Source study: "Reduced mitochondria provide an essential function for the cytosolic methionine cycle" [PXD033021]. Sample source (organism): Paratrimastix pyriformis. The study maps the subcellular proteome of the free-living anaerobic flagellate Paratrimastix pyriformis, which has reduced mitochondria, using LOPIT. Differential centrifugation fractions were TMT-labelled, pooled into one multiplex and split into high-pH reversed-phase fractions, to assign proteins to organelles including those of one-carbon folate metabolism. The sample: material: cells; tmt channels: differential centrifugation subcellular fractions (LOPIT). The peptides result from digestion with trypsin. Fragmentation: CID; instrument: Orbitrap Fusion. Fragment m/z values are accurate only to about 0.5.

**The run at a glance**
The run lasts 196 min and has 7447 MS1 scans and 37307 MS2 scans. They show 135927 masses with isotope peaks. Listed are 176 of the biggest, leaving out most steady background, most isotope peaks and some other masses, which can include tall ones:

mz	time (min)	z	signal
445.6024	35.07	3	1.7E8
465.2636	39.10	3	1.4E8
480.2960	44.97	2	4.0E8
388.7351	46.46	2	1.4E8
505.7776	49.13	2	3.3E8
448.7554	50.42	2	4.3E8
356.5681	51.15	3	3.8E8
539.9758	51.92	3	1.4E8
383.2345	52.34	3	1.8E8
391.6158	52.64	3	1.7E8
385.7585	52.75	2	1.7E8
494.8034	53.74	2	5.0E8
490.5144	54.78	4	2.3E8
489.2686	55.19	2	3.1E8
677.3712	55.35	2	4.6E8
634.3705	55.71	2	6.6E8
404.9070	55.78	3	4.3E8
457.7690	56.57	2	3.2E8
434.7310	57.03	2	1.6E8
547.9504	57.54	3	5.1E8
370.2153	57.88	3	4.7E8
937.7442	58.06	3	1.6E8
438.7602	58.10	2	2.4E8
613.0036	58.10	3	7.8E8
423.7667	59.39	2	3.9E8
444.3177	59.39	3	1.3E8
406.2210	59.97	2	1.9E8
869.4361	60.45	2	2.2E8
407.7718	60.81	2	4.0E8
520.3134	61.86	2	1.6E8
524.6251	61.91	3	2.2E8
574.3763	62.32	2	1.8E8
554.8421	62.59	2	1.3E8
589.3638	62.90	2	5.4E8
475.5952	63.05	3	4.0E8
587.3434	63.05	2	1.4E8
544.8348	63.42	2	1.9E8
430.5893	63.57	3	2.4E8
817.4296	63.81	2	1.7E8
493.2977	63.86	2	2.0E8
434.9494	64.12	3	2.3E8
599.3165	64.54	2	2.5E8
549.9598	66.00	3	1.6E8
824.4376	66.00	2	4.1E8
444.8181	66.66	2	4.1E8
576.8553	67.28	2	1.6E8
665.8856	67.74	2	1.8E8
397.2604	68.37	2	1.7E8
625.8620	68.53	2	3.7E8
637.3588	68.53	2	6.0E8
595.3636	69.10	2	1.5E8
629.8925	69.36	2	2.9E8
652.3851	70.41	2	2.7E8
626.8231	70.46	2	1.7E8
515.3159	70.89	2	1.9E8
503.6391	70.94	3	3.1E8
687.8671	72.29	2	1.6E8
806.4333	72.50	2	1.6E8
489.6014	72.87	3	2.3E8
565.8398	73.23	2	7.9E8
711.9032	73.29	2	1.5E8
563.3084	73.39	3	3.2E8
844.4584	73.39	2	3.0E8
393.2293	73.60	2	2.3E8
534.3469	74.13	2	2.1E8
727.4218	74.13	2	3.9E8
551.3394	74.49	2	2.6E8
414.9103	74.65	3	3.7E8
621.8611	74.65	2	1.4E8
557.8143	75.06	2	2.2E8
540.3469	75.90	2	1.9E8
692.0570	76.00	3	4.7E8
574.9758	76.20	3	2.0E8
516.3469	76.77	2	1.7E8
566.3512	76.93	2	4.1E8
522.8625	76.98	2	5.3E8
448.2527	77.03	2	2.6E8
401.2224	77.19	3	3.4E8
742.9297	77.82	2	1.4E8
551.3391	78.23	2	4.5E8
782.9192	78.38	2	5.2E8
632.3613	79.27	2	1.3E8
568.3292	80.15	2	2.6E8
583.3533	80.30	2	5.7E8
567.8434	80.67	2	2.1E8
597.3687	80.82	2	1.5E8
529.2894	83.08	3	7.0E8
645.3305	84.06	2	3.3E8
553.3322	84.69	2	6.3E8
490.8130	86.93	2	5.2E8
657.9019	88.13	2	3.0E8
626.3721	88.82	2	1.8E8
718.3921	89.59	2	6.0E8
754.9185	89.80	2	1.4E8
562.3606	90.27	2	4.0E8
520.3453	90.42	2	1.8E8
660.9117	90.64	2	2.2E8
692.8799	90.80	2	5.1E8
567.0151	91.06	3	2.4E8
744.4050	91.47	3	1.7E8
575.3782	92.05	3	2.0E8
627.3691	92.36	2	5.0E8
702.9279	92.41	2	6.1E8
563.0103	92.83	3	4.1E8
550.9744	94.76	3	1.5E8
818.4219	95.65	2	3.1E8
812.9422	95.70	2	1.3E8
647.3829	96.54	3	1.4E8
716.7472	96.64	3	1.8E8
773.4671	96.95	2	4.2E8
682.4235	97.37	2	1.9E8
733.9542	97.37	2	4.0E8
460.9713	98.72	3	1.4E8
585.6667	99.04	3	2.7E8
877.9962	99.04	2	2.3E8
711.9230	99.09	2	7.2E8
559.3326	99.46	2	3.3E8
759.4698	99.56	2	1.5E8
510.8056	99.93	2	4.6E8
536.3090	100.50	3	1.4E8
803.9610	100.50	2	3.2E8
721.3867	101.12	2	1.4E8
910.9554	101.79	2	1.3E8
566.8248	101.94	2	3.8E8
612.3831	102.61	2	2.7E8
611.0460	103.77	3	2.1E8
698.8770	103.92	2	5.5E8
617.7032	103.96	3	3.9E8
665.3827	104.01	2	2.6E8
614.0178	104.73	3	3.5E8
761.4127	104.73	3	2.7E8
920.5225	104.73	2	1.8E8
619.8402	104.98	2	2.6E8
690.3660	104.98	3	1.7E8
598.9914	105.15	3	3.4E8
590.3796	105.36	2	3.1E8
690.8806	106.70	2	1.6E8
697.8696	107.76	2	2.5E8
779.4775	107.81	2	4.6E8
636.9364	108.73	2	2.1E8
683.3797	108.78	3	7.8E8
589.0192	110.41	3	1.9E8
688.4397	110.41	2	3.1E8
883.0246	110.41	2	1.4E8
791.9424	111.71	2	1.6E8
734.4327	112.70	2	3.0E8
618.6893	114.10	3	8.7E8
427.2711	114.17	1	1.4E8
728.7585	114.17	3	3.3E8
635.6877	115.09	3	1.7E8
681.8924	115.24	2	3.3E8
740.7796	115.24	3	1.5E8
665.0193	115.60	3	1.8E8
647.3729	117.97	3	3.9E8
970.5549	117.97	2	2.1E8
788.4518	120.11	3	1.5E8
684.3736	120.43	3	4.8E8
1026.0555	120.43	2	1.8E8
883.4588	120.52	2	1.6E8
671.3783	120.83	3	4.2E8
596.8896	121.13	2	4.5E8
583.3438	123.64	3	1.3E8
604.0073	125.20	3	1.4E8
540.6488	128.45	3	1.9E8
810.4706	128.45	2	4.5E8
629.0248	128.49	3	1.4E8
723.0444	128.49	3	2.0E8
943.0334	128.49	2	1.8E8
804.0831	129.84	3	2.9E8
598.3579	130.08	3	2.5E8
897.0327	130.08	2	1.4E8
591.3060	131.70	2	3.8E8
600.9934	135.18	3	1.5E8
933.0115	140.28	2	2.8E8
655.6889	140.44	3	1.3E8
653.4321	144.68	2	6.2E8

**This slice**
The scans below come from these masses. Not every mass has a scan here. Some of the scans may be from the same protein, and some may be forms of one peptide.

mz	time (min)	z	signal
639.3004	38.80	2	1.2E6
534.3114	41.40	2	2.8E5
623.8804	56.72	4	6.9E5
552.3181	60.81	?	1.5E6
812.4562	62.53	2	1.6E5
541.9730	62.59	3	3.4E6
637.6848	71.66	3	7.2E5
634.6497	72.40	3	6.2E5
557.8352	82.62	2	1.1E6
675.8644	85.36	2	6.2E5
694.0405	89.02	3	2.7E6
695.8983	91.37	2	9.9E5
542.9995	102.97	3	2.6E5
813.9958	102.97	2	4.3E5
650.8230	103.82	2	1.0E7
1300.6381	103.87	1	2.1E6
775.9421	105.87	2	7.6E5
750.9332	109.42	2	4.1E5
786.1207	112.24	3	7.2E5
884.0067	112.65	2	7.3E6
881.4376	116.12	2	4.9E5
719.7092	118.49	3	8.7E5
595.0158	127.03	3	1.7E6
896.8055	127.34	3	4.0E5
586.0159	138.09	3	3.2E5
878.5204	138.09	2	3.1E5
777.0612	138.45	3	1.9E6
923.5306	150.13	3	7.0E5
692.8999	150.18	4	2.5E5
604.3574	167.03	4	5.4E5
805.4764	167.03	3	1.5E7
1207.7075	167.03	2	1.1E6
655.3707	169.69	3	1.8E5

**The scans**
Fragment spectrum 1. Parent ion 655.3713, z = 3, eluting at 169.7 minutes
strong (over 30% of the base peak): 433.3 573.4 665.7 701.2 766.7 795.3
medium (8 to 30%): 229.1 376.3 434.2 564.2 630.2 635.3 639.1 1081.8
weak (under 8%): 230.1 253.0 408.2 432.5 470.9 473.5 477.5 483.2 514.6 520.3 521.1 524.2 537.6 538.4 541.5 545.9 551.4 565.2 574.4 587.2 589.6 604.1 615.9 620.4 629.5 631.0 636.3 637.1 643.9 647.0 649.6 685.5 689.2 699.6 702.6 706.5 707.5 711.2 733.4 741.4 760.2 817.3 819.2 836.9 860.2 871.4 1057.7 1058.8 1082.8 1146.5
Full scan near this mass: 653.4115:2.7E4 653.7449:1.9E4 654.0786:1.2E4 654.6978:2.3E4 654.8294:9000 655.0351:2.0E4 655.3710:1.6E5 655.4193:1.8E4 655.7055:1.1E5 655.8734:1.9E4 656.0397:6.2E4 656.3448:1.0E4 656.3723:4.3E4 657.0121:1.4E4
Interpreted peaks:
- b12 2+, 701.2
- y2, 433.3
- b13 2+, 766.7
- b9 2+, 573.4
- b14 2+, 795.3
- b11 2+, 665.7
- y3, 564.2
- y1, 376.3
- y2 M+1, 434.2
- b10 2+, 630.2
- y4, 635.3
- y3 M+1, 565.2
- y5, 706.5
- b5, 685.5
- y5 M+1, 707.5
- y4 M+1, 636.3
Candidate peptides:
* [TMT6plex]-VVSGLMEEALAAMGK[TMT6plex] - almost certain

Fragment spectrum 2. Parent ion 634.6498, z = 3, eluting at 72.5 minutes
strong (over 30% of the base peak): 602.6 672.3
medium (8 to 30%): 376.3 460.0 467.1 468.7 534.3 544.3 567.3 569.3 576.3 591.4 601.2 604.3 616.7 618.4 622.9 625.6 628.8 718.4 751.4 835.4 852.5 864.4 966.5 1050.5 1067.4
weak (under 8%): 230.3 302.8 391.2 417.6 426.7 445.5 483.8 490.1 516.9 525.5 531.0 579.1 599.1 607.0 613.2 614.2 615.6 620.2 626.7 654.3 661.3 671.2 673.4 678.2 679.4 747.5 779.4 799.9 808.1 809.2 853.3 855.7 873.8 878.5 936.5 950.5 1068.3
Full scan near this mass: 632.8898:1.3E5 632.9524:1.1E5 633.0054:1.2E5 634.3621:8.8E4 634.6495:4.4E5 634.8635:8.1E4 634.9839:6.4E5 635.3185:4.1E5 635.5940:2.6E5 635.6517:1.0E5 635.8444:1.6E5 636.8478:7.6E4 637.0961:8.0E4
Interpreted peaks:
- b6, 672.3
- y4, 604.3
- parent-H2O 3+, 628.8
- b7, 835.4
- y5, 751.4
- b5, 601.2
- y3, 467.1
- y8 2+, 534.3
- b12 2+, 718.4
- b8 2+, 468.7
- y5 2+, 376.3
- b10 2+, 576.3
- b10-H2O 2+, 567.3
- y8, 1067.4
- y7, 966.5
- b4, 544.3
- b14 2+, 864.4
- y6, 852.5
- b8-H2O 2+, 460.0
- b9, 1050.5
- b8, 936.5
- b13 2+, 799.9
- y7 2+, 483.8
- b6 M+1, 673.4
- y6 2+, 426.7
- y8 M+1, 1068.3
Candidate peptides:
* [TMT6plex]-SGAVGAYTNTFHYER - almost certain

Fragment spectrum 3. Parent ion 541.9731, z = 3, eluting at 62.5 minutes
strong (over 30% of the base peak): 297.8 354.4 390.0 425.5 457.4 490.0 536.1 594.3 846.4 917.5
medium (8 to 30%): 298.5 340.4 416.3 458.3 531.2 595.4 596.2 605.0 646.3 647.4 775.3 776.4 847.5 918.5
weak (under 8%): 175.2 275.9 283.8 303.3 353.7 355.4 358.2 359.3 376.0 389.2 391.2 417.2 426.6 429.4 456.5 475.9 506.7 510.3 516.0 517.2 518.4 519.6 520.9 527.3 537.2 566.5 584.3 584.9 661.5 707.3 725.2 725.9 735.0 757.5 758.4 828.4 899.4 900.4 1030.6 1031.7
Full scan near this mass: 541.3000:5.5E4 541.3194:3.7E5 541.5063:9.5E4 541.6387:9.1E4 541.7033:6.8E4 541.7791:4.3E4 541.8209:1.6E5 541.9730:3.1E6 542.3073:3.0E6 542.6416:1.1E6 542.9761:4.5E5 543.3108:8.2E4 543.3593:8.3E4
Interpreted peaks:
- b6 2+ or y10 3+, 390.0
- b4 2+, 297.8
- b5 2+, 354.4
- b8 2+, 490.0
- b7 2+, 425.5
- y8, 917.5
- y7, 846.4
- b3, 457.4
- parent-H2O 3+, 536.1
- b4, 594.3
- y5, 646.3
- y7 M+1, 847.5
- y6, 775.3
- y8 M+1, 918.5
- b10 2+, 605.0
- b9-H2O 2+, 531.2
- y5 M+1, 647.4
- y3, 416.3
- y6 M+1, 776.4
- b4 M+1, 595.4
- b3 M+1, 458.3
- y9 2+, 516.0
- y9, 1030.6
- b11 2+, 661.5
- b2, 358.2
- y2, 303.3
- y9 M+1, 1031.7
- y4-H2O, 527.3
- y8-NH3, 900.4
- y1, 175.2
- y7-H2O, 828.4
- b2 M+1, 359.3
- y3 M+1, 417.2
Candidate peptides:
* [TMT6plex]-GAVHLAAETEIQR - almost certain

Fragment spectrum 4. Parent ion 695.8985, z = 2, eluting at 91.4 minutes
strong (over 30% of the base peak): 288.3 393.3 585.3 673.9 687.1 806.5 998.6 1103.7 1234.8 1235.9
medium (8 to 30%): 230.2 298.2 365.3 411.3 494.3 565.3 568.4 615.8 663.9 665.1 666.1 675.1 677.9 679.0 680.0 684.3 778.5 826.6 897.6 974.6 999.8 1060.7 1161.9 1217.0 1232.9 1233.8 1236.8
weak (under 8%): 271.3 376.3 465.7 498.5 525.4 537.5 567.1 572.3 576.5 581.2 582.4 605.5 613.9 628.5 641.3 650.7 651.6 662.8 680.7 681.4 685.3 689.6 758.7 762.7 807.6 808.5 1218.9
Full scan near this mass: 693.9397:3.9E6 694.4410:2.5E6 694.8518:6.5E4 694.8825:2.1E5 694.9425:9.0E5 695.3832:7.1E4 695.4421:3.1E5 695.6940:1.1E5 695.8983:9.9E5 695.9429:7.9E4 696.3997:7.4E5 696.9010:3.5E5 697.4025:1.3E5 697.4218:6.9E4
Interpreted peaks:
- b5, 806.5
- b8, 1103.7
- y2, 288.3
- y9, 998.6
- parent-H2O 2+, 687.1
- b1, 393.3
- y5, 585.3
- y8, 897.6
- b2, 494.3
- b3, 565.3
- b7, 974.6
- y7, 826.6
- a1, 365.3
- y5-NH3, 568.4
- y9 M+1, 999.8
- y7-H2O, 808.5
- b5 M+1, 807.6
- a3, 537.5
- y2-NH3, 271.3
- y6-NH3, 681.4
- y6-H2O, 680.7
Candidate peptides:
* [TMT6plex]-YTAQLPAELR - highly likely

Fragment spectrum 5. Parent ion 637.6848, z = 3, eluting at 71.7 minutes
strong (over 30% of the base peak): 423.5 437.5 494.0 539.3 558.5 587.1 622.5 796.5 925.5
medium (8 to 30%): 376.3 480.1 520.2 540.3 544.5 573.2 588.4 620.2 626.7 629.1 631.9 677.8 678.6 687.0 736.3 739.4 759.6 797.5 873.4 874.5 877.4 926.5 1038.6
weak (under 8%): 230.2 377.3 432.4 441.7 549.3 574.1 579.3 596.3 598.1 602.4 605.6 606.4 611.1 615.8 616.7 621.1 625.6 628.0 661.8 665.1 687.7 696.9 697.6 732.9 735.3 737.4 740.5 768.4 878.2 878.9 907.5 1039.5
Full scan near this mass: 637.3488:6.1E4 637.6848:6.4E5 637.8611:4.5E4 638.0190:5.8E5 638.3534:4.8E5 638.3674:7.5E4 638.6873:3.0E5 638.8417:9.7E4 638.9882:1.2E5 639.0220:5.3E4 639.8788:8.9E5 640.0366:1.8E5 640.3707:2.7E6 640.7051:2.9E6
Interpreted peaks:
- b5 2+, 437.5
- b8 2+, 587.1
- b7 2+, 558.5
- b6 2+, 494.0
- y6, 925.5
- y5, 796.5
- y2, 539.3
- b4, 736.3
- y6 M+1, 926.5
- b10-H2O 2+, 677.8
- y1, 376.3
- parent-H2O 3+, 631.9
- y5 M+1, 797.5
- y8 2+, 588.4
- y4, 739.4
- b5, 873.4
- b11-H2O 2+, 759.6
- y2 M+1, 540.3
- b10 2+, 687.0
- y7 2+, 520.2
- b5 M+1, 874.5
- y7, 1038.6
- b3, 573.2
- b4 M+1, 737.4
- y4 M+1, 740.5
- y1 M+1, 377.3
- y7 M+1, 1039.5
- b11 2+, 768.4
- b7-H2O 2+, 549.3
- y6-H2O, 907.5
Candidate peptides:
* [TMT6plex]-SQQYHIEGVTYK[TMT6plex] - almost certain

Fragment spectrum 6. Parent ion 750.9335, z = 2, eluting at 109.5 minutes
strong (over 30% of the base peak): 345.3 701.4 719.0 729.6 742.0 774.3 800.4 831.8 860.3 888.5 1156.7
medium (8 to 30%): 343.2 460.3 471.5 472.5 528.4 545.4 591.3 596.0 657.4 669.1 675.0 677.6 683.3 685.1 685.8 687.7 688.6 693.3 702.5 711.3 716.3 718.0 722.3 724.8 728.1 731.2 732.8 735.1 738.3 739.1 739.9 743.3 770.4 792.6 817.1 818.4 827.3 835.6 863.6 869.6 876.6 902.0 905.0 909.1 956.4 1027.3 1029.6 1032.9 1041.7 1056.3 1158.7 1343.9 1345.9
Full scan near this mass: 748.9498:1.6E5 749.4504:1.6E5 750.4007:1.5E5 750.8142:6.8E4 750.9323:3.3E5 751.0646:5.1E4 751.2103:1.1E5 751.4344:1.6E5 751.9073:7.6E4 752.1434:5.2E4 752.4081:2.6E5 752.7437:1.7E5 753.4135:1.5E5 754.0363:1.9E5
Interpreted peaks:
- parent-H2O 2+, 742.0
- b5, 800.4
- b8, 1156.7
- y6, 701.4
- y3, 345.3
- y10, 1158.7
- y6 M+1, 702.5
- b7, 1041.7
- b2, 471.5
- b1, 343.2
- y4, 460.3
- a4, 657.4
Candidate peptides:
* [TMT6plex]-LQTLDQLN[Deamidated]GLR - almost certain

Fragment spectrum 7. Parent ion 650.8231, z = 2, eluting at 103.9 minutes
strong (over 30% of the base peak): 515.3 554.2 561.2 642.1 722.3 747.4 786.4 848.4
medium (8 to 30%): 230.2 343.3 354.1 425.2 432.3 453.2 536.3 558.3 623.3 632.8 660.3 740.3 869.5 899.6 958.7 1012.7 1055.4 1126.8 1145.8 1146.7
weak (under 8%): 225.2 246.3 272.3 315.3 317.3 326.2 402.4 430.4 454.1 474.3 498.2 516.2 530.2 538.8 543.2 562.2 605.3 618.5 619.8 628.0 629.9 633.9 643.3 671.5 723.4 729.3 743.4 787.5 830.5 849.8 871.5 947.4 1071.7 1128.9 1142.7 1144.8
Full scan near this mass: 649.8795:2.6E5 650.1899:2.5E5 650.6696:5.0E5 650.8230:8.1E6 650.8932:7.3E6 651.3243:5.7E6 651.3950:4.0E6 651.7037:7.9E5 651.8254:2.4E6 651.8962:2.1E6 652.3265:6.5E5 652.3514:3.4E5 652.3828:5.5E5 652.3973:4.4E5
Interpreted peaks:
- y7, 786.4
- y4 or b4, 515.3
- parent-H2O 2+, 642.1
- y8, 899.6
- y7 M+1, 787.5
- y2, 272.3
Candidate peptides:
* [Acetyl]-TEEISAIDQPR - highly likely

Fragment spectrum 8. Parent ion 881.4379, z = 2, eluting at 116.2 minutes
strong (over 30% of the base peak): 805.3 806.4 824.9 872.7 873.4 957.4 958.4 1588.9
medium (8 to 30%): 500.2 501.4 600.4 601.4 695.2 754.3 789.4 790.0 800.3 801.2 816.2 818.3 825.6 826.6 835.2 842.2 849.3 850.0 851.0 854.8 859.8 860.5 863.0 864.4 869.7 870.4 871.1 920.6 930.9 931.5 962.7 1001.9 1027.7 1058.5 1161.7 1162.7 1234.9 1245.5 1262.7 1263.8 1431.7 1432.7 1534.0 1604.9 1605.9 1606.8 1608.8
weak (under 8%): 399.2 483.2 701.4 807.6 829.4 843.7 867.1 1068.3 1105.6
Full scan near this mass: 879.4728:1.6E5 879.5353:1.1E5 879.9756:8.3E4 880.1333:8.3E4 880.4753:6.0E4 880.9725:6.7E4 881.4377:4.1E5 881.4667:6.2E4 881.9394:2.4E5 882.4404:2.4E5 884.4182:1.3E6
Interpreted peaks:
- b6, 957.4
- y7, 805.3
- parent-H2O 2+, 872.7
- parent-NH3 2+, 873.4
- b4, 695.2
- b9-NH3, 1245.5
- y8, 920.6
- b5, 842.2
- y4, 500.2
- y12, 1431.7
- y4-NH3, 483.2
Candidate peptides:
* [TMT6plex]-TSYNFDFGTPLDR - more likely than not

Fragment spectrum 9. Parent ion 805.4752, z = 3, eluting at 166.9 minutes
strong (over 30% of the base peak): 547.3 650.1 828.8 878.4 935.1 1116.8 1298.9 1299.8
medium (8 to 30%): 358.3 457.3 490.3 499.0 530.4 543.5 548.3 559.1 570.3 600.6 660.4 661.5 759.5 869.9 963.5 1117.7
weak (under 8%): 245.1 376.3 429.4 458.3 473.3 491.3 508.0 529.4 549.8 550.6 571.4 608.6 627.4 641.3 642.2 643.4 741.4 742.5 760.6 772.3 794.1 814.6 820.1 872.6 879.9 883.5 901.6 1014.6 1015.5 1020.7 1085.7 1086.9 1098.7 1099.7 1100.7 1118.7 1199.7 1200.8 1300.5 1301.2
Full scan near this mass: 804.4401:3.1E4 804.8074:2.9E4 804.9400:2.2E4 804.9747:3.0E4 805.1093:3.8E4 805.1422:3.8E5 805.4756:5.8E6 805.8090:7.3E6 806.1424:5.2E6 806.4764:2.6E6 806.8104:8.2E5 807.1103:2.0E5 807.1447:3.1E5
Interpreted peaks:
- b10 2+, 650.1
- b14 2+, 878.4
- y3, 547.3
- b10, 1298.9
- b10 M+1, 1299.8
- b13 2+, 828.8
- y8, 1116.8
- y8 2+, 559.1
- y4, 660.4
- y8 M+1, 1117.7
- b16 2+, 963.5
- y2, 490.3
- y3 M+1, 548.3
- b8 2+, 543.5
- y5, 759.5
- y3-NH3, 530.4
- b9 2+, 600.6
- b3, 570.3
- y4 M+1, 661.5
- y1-H2O, 358.3
- y1, 376.3
- y8-NH3, 1099.7
- y2 M+1, 491.3
- b7, 1014.6
- b9, 1199.7
- y4-NH3, 643.4
- b6, 901.6
- b8, 1085.7
- y5-NH3, 742.5
- b6-H2O, 883.5
- y5 M+1, 760.6
- b3 M+1, 571.4
- b9 M+1, 1200.8
- b7 M+1, 1015.5
- y8-H2O, 1098.7
- y2-NH3, 473.3
- y8-NH3 M+1, 1100.7
- y3-H2O, 529.4
- b8 M+1, 1086.9
- y9 2+, 608.6
- b5, 814.6
- y6, 872.6
Candidate peptides:
* [TMT6plex]-LLNDESIANVPFLVLGNK[TMT6plex] - almost certain

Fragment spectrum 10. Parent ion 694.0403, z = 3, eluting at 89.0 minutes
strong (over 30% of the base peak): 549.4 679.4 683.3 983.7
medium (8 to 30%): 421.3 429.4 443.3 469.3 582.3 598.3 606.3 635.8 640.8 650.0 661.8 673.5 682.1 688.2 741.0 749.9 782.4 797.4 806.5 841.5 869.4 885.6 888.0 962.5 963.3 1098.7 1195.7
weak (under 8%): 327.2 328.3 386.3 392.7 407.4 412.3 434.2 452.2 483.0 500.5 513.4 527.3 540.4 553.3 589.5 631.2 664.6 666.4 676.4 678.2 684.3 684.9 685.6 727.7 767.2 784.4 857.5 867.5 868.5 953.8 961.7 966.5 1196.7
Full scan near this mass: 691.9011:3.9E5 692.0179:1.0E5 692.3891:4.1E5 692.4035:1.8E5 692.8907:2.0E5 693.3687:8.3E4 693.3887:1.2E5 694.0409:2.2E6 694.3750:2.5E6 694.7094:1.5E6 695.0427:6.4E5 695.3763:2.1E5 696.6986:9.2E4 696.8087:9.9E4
Interpreted peaks:
- b8 2+, 549.4
- y8, 983.7
- y5, 683.3
- y10, 1195.7
- b10 2+, 650.0
- parent-H2O 3+, 688.2
- y10 2+, 598.3
- b6, 885.6
- b9 2+, 606.3
- y6, 782.4
- b13 2+, 806.5
- y7, 869.4
- y3, 469.3
- b12-H2O 2+, 741.0
- b6 2+, 443.3
- b12 2+, 749.9
- b14 2+, 888.0
- b13-H2O 2+, 797.4
- y4, 582.3
- y9, 1098.7
- b6-NH3, 868.5
- b5, 784.4
- b6-H2O, 867.5
- y5 M+1, 684.3
- y10 M+1, 1196.7
- y3-NH3, 452.2
- b3-NH3, 553.3
- b1, 386.3
- y8-NH3, 966.5
Candidate peptides:
* [TMT6plex]-RPSLTTPDNSVTLYMR - almost certain

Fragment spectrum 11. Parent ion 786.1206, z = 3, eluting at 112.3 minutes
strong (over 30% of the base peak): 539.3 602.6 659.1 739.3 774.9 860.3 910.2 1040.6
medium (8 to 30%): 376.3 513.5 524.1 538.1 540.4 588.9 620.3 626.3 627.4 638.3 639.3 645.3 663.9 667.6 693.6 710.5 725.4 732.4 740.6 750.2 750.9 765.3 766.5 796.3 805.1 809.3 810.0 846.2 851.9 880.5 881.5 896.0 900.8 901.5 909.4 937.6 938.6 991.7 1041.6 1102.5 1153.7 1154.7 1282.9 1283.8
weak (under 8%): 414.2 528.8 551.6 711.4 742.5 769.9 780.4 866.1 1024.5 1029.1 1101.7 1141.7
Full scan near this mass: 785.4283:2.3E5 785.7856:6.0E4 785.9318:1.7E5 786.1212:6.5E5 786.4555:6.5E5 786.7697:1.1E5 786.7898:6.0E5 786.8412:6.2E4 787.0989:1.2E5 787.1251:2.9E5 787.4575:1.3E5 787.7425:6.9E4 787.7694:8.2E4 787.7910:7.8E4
Interpreted peaks:
- b11 2+ or b5, 739.3
- b9 2+, 602.6
- b13 2+, 860.3
- y2, 539.3
- b10 2+, 659.1
- y6, 1040.6
- y3, 638.3
- b14 2+, 909.4
- y5, 880.5
- y1, 376.3
- b4, 626.3
- y2 M+1, 540.4
- y7, 1153.7
- b8 2+, 538.1
- y6 M+1, 1041.6
- b12 2+, 796.3
- y7 M+1, 1154.7
- b7, 937.6
- b3, 513.5
- y5 M+1, 881.5
- y3 M+1, 639.3
- y11 2+, 809.3
- y3-H2O, 620.3
- b4 M+1, 627.4
- y9 2+, 710.5
- b7 M+1, 938.6
- b2, 414.2
- parent-H2O 3+, 780.4
- y12 2+, 866.1
- b8-H2O 2+, 528.8
Candidate peptides:
* [TMT6plex]-AIVLLPTHELC[Carbamidomethyl]NQVYK[TMT6plex] - almost certain

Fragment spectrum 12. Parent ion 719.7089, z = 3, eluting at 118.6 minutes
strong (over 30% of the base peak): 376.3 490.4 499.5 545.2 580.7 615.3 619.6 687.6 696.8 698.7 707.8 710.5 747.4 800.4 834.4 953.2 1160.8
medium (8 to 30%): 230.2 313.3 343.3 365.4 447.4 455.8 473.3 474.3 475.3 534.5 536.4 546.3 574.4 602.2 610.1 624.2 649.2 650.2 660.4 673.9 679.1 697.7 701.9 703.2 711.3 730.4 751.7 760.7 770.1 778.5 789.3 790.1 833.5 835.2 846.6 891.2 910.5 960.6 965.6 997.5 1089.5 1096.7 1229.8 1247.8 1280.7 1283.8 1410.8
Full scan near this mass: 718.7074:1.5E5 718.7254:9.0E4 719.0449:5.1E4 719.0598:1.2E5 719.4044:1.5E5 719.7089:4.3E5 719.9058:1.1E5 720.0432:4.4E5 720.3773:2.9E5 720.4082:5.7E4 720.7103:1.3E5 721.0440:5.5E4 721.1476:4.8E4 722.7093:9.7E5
Interpreted peaks:
- y3, 619.6
- b10-H2O 2+, 696.8
- y2, 490.4
- b12 2+, 834.4
- y4, 747.4
- b4, 687.6
- b8 2+, 580.7
- b9-H2O 2+, 615.3
- b5, 800.4
- y1, 376.3
- b7 2+, 545.2
- y6 2+, 499.5
- b8, 1160.8
- b9 2+, 624.2
- y5, 910.5
- b6, 960.6
- y6, 997.5
- b9, 1247.8
- b1, 343.3
- b7-H2O 2+, 536.4
- y5 2+, 455.8
- b7, 1089.5
- y4-NH3, 730.4
- y2-NH3, 473.3
- b3, 574.4
- b11 2+, 770.1
- b10, 1410.8
Candidate peptides:
* [TMT6plex]-LC[Carbamidomethyl]AILC[Carbamidomethyl]EASYQENK[TMT6plex] - almost certain

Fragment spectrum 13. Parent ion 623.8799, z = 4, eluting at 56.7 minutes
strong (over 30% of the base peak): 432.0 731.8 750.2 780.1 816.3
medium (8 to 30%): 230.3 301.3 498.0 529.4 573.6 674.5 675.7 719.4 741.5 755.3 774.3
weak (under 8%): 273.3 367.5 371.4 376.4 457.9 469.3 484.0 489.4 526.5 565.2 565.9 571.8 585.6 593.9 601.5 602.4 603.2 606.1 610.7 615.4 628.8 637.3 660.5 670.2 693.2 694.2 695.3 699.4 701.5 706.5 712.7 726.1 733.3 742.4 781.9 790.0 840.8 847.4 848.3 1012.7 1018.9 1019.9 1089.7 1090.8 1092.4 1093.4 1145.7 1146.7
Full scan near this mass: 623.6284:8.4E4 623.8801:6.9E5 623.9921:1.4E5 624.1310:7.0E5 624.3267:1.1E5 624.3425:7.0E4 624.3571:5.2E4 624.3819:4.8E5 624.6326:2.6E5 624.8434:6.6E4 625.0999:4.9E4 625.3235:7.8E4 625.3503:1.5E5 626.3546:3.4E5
Interpreted peaks:
- y14 3+, 731.8
- y3 2+, 432.0
- y9 2+, 750.2
- b12 2+, 816.3
- b6 2+, 498.0
- y12 3+, 675.7
- y6 2+, 573.6
- b1, 301.3
- b9 2+, 674.5
- a1, 273.3
- y1, 376.4
- b3, 469.3
- y6, 1145.7
- y12 2+, 1012.7
Candidate peptides:
* [TMT6plex]-APAPAK[TMT6plex]PQQPADEK[TMT6plex]K[TMT6plex] - almost certain

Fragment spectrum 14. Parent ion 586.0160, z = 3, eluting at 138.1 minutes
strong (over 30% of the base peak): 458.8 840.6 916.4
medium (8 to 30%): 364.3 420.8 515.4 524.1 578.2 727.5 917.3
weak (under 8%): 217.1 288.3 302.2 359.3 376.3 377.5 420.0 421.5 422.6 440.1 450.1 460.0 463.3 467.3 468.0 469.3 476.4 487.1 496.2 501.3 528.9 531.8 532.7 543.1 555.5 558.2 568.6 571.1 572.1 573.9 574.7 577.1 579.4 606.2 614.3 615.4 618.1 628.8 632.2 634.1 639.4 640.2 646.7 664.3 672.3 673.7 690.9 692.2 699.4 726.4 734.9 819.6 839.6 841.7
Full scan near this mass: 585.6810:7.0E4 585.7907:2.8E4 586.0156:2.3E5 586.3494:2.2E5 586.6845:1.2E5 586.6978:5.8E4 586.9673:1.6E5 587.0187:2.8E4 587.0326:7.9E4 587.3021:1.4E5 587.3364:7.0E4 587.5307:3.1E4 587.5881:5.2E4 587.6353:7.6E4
Interpreted peaks:
- y9 2+, 458.8
- b6, 840.6
- y9, 916.4
- b5, 727.5
- b6 2+, 420.8
- y9 M+1, 917.3
- y10 2+, 515.4
- b5 2+, 364.3
- b13 2+, 734.9
- y6, 615.4
- b4, 614.3
- y7, 672.3
- y8, 819.6
- b6 M+1, 841.7
- b7 2+, 469.3
- y3, 359.3
Candidate peptides:
* [TMT6plex]-AAELLLPFGGQAALR - almost certain

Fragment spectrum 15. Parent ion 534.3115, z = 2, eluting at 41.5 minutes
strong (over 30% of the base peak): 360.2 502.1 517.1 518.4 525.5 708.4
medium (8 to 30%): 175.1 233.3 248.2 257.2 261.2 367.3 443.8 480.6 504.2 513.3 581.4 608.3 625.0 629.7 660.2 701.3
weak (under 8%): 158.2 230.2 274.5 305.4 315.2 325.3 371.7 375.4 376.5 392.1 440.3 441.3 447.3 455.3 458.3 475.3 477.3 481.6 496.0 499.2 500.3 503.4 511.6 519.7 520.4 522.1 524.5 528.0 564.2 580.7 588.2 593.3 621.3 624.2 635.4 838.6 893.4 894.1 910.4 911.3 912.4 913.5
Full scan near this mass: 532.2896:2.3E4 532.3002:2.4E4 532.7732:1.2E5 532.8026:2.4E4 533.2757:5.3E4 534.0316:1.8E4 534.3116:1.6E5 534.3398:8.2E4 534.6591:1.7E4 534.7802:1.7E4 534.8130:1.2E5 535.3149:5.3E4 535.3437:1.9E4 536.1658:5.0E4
Interpreted peaks:
- b4, 708.4
- y3, 360.2
- parent-H2O 2+, 525.5
- y1, 175.1
- y6, 701.3
- b2, 480.6
- b1, 367.3
- b3, 593.3
- y4, 475.3
- b2 M+1, 481.6
- y1-NH3, 158.2
- y4-NH3, 458.3
Candidate peptides:
* [TMT6plex]-HLLDGQR - more likely than not

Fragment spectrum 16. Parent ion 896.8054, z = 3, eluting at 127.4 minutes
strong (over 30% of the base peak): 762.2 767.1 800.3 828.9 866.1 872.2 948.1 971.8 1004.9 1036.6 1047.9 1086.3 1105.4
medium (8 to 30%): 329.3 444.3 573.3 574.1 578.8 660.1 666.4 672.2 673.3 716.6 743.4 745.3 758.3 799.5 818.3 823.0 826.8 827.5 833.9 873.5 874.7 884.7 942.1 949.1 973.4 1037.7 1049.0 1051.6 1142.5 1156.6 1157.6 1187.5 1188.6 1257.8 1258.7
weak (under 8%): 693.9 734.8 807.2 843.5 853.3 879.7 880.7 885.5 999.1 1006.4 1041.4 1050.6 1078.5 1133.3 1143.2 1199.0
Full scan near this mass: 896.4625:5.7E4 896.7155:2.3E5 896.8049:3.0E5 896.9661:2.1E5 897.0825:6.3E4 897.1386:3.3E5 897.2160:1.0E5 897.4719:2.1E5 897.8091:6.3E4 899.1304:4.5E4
Interpreted peaks:
- b14 2+, 767.1
- b8, 1036.6
- b16 2+, 866.1
- y21 2+, 1105.4
- y9, 1156.6
- b12 2+, 660.1
- b13 2+, 716.6
- b14-H2O 2+, 758.3
- y9 M+1, 1157.6
- y15 2+, 826.8
- y10 or b22 2+, 1257.8
- b8 M+1, 1037.7
- y3-H2O, 329.3
- y19 2+, 999.1
Candidate peptides:
* [TMT6plex]-HIIVDTGAPGGALTPTYWDFATR - more likely than not

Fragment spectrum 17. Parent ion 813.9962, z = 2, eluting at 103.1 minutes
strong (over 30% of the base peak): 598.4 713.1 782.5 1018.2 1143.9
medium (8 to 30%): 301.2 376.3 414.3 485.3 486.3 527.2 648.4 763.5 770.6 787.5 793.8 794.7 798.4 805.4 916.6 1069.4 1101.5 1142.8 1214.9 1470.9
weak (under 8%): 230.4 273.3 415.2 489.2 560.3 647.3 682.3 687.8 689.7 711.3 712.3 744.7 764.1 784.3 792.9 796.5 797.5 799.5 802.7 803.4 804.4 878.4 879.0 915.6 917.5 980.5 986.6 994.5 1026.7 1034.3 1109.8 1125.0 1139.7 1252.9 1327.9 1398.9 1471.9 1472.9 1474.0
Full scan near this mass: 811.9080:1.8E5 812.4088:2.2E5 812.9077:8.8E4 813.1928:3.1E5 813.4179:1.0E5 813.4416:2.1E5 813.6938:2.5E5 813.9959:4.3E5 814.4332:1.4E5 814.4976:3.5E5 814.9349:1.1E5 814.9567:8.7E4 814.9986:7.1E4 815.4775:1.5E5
Interpreted peaks:
- y10-H2O 2+, 598.4
- b3, 485.3
- b2, 414.3
- y9, 1142.8
- y7, 916.6
- y6, 787.5
- y1, 376.3
- b3 M+1, 486.3
- b1, 301.2
- y3, 560.3
- y2, 489.2
- b2 M+1, 415.2
- y7 M+1, 917.5
- a1, 273.3
- b5, 711.3
Candidate peptides:
* [TMT6plex]-ALAPEEGGLALK[TMT6plex] - almost certain

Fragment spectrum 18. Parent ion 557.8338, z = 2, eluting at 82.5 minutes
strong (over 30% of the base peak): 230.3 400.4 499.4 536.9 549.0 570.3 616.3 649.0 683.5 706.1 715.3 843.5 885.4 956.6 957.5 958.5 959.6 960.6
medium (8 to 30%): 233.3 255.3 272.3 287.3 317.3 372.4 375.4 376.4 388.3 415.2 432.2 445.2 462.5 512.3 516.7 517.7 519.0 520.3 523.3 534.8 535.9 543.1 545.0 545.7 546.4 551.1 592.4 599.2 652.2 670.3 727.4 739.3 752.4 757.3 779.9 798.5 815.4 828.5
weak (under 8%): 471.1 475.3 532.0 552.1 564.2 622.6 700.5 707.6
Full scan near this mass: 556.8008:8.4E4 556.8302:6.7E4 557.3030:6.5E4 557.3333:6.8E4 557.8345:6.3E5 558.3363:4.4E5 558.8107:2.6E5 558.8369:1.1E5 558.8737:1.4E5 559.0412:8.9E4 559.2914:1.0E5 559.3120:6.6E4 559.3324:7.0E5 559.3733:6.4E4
Interpreted peaks:
- parent-H2O 2+, 549.0
- b6, 843.5
- b5, 683.5
- y6, 715.3
- b3, 499.4
- b4, 570.3
- b2, 400.4
- y5, 616.3
- a2, 372.4
- b1, 287.3
- y2, 272.3
- y3-NH3 or y7 2+, 415.2
- y3, 432.2
- y7, 828.5
Candidate peptides:
* [TMT6plex]-GLVALC[Carbamidomethyl]PR - almost certain

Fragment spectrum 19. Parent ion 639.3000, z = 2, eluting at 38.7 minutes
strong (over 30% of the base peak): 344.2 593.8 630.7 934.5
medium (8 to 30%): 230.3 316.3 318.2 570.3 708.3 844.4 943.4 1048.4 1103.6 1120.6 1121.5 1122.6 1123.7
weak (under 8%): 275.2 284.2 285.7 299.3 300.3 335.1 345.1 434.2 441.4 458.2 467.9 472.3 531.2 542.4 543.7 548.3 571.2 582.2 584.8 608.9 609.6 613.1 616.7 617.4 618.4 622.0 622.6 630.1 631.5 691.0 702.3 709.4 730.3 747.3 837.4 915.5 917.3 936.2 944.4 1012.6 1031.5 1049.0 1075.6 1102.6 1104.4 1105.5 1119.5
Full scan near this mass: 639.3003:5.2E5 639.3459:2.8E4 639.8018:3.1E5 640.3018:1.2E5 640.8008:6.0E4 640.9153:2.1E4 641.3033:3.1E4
Interpreted peaks:
- y7, 934.5
- b1, 344.2
- parent-H2O 2+, 630.7
- b3, 570.3
- b6, 943.4
- y5, 708.3
- b5, 844.4
- a1, 316.3
- b7, 1103.6
- y2-NH3, 318.2
- b4, 730.3
- a6, 915.5
- b7 M+1, 1104.4
- y4-NH3, 531.2
- y4, 548.3
- b6 M+1, 944.4
- a3, 542.4
- y3, 434.2
- y7-NH3, 917.3
- y2, 335.1
- y7 2+, 467.9
- y6, 837.4
- y5 M+1, 709.4
- b3 M+1, 571.2
Candidate peptides:
* [TMT6plex]-NPEC[Carbamidomethyl]NVC[Carbamidomethyl]R - almost certain

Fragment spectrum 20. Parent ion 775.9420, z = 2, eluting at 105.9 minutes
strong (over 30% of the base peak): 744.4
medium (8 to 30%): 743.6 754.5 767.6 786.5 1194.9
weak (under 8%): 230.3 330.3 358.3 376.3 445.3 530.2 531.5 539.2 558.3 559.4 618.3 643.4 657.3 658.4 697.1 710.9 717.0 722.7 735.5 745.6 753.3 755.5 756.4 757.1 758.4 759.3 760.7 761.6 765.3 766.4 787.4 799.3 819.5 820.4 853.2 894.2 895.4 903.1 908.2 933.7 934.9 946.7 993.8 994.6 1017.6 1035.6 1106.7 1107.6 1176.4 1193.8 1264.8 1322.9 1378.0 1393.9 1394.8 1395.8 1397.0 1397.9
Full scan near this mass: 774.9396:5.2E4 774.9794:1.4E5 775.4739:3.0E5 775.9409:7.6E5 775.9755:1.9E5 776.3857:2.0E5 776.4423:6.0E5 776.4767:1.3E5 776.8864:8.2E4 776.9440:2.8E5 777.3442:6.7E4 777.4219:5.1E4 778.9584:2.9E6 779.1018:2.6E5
Interpreted peaks:
- b5, 786.5
- b5 M+1, 787.4
- y6, 765.3
- b4, 657.3
- y10, 1193.8
- b3, 558.3
- b1, 358.3
- b2, 445.3
- a8, 1107.6
- b7-NH3, 1017.6
- a3, 530.2
- y5, 618.3
- a1, 330.3
Candidate peptides:
* [TMT6plex]-QSLVEFTTQIR - almost certain

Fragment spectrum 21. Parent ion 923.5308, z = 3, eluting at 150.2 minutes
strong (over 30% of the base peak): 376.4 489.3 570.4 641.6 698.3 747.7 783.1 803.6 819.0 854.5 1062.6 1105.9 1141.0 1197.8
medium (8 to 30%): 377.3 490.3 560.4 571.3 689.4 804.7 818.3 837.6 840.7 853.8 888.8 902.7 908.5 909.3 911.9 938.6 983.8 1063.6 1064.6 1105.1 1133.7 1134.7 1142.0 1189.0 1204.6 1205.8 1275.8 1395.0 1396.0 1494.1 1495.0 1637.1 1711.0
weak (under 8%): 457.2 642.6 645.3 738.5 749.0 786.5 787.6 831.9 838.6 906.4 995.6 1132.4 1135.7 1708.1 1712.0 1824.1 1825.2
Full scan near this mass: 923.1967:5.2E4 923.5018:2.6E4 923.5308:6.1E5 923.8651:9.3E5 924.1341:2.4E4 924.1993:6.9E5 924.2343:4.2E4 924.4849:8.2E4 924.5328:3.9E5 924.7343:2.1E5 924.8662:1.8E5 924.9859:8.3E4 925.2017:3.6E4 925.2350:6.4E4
Interpreted peaks:
- b14 2+, 783.1
- y1, 376.4
- b11 2+, 641.6
- b13 2+, 747.7
- b12 2+, 698.3
- b3, 570.4
- b15 2+, 819.0
- b21 2+, 1141.0
- y5, 803.6
- b16 2+, 854.5
- y7, 1062.6
- y2, 489.3
- y8, 1133.7
- y7 M+1, 1063.6
- y3, 560.4
- y8 M+1, 1134.7
- y6, 902.7
- b20 2+, 1105.1
- y9, 1204.6
- b6, 837.6
- y9 M+1, 1205.8
- b7, 908.5
- b18 2+, 983.8
- y4, 689.4
- y1 M+1, 377.3
- b3 M+1, 571.3
- y10, 1275.8
- y5 M+1, 804.7
- y2 M+1, 490.3
- b5, 738.5
- b6 M+1, 838.6
- b2, 457.2
- b8, 995.6
- y5-NH3, 786.5
Candidate peptides:
* [TMT6plex]-NIIPAVASTNAIVAAAC[Carbamidomethyl]VNEALK[TMT6plex] - almost certain

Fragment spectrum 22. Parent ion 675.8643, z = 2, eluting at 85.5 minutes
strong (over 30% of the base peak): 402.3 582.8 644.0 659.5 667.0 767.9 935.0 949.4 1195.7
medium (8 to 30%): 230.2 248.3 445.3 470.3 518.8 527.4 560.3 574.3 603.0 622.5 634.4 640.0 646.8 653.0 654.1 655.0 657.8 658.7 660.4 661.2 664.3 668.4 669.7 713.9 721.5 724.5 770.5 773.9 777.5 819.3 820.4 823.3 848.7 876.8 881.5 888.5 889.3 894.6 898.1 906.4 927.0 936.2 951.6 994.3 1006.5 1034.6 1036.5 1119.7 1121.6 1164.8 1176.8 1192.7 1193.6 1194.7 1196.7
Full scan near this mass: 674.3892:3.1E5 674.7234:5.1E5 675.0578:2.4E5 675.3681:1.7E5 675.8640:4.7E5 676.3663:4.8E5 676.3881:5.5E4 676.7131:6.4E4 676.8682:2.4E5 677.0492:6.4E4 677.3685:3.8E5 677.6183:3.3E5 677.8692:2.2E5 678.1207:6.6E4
Interpreted peaks:
- parent-H2O 2+, 667.0
- b7, 949.4
- y4, 402.3
- b8, 1006.5
- b4, 574.3
- b6, 820.4
- y10, 1034.6
- b5, 721.5
- y7, 777.5
- b10, 1176.8
- b3, 445.3
- b9, 1119.7
- y8, 906.4
- y8-H2O, 888.5
Candidate peptides:
* [TMT6plex]-SGAEFVEGIGR - almost certain

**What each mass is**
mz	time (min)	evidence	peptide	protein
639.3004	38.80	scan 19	[TMT6plex]-NPEC[Carbamidomethyl]NVC[Carbamidomethyl]R	NEDD8-activating enzyme E1 catalytic subunit (A0ABQ8U9H5)
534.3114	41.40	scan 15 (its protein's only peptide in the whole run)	[TMT6plex]-HLLDGQR (uncertain)	CCA tRNA nucleotidyltransferase (A0ABQ8UP47), if the peptide is right (rests on one peptide)
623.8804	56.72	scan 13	[TMT6plex]-APAPAK[TMT6plex]PQQPADEK[TMT6plex]K[TMT6plex]	RNA helicase (A0ABQ8UVD2)
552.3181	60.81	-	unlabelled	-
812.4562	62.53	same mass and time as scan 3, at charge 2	[TMT6plex]-GAVHLAAETEIQR	RNA helicase (A0ABQ8UVD2)
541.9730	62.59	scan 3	[TMT6plex]-GAVHLAAETEIQR	RNA helicase (A0ABQ8UVD2)
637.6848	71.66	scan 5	[TMT6plex]-SQQYHIEGVTYK[TMT6plex]	NEDD8-activating enzyme E1 catalytic subunit (A0ABQ8U9H5)
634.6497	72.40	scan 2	[TMT6plex]-SGAVGAYTNTFHYER	NEDD8-activating enzyme E1 catalytic subunit (A0ABQ8U9H5)
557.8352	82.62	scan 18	[TMT6plex]-GLVALC[Carbamidomethyl]PR	MYND-type domain-containing protein (A0ABQ8US87)
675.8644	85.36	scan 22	[TMT6plex]-SGAEFVEGIGR	Helicase ATP-binding domain-containing protein (A0ABQ8UIV7)
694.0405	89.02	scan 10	[TMT6plex]-RPSLTTPDNSVTLYMR	NEDD8-activating enzyme E1 catalytic subunit (A0ABQ8U9H5)
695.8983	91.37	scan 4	[TMT6plex]-YTAQLPAELR	Uncharacterized protein (A0ABQ8V1F9)
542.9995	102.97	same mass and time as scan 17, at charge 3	[TMT6plex]-ALAPEEGGLALK[TMT6plex]	MYND-type domain-containing protein (A0ABQ8US87)
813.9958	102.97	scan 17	[TMT6plex]-ALAPEEGGLALK[TMT6plex]	MYND-type domain-containing protein (A0ABQ8US87)
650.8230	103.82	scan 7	[Acetyl]-TEEISAIDQPR	NEDD8-activating enzyme E1 catalytic subunit (A0ABQ8U9H5)
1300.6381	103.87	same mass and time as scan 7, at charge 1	[Acetyl]-TEEISAIDQPR	NEDD8-activating enzyme E1 catalytic subunit (A0ABQ8U9H5)
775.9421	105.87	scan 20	[TMT6plex]-QSLVEFTTQIR	Uncharacterized protein (A0ABQ8V1F9)
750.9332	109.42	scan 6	[TMT6plex]-LQTLDQLN[Deamidated]GLR	Helicase ATP-binding domain-containing protein (A0ABQ8UIV7)
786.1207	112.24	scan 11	[TMT6plex]-AIVLLPTHELC[Carbamidomethyl]NQVYK[TMT6plex]	RNA helicase (A0ABQ8UVD2)
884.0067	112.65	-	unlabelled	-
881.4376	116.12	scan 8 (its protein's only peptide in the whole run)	[TMT6plex]-TSYNFDFGTPLDR (uncertain)	Uncharacterized protein (A0ABQ8UBJ9), if the peptide is right (rests on one peptide)
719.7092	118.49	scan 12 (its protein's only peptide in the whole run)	[TMT6plex]-LC[Carbamidomethyl]AILC[Carbamidomethyl]EASYQENK[TMT6plex]	Uncharacterized protein (A0ABQ8UFN8) (rests on one peptide)
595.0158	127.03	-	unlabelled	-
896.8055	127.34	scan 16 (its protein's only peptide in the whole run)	[TMT6plex]-HIIVDTGAPGGALTPTYWDFATR (uncertain)	MmpL efflux pump (A0ABQ8UPD5), if the peptide is right (rests on one peptide)
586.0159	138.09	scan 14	[TMT6plex]-AAELLLPFGGQAALR	Helicase ATP-binding domain-containing protein (A0ABQ8UIV7)
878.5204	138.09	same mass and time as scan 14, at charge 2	[TMT6plex]-AAELLLPFGGQAALR	Helicase ATP-binding domain-containing protein (A0ABQ8UIV7)
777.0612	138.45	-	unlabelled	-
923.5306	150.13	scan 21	[TMT6plex]-NIIPAVASTNAIVAAAC[Carbamidomethyl]VNEALK[TMT6plex]	NEDD8-activating enzyme E1 catalytic subunit (A0ABQ8U9H5)
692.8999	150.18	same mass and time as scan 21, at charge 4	[TMT6plex]-NIIPAVASTNAIVAAAC[Carbamidomethyl]VNEALK[TMT6plex]	NEDD8-activating enzyme E1 catalytic subunit (A0ABQ8U9H5)
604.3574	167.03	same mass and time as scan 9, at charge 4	[TMT6plex]-LLNDESIANVPFLVLGNK[TMT6plex]	GTP-binding protein SAR1B (A0ABQ8ULI3)
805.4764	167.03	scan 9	[TMT6plex]-LLNDESIANVPFLVLGNK[TMT6plex]	GTP-binding protein SAR1B (A0ABQ8ULI3)
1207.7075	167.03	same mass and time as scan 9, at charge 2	[TMT6plex]-LLNDESIANVPFLVLGNK[TMT6plex]	GTP-binding protein SAR1B (A0ABQ8ULI3)
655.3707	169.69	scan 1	[TMT6plex]-VVSGLMEEALAAMGK[TMT6plex]	Helicase ATP-binding domain-containing protein (A0ABQ8UIV7)

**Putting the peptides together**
- Scans 1, 6, 14 and 22: 4 peptides of Helicase ATP-binding domain-containing protein (PAPYR_4963, A0ABQ8UIV7). These scans cover residues 1442-1452, 2384-2398, 2856-2866 and 3282-3296 of its 4112 residues.
- Scans 2, 5, 7, 10, 19 and 21: 6 peptides of NEDD8-activating enzyme E1 catalytic subunit (PAPYR_10570, A0ABQ8U9H5). These scans cover residues 2-12, 257-268, 276-298, 314-336 and 369-384 of its 426 residues.
- Scans 3, 11 and 13: 3 peptides of RNA helicase (PAPYR_24, A0ABQ8UVD2). These scans cover residues 77-92, 489-503 and 714-726 of its 863 residues.
- Scans 4 and 20: 2 peptides of Uncharacterized protein (PAPYR_129, A0ABQ8V1F9). These scans cover residues 376-386 and 398-407 of its 408 residues.
- Scans 17 and 18: 2 peptides of MYND-type domain-containing protein (PAPYR_1952, A0ABQ8US87). These scans cover residues 160-167 and 328-339 of its 442 residues.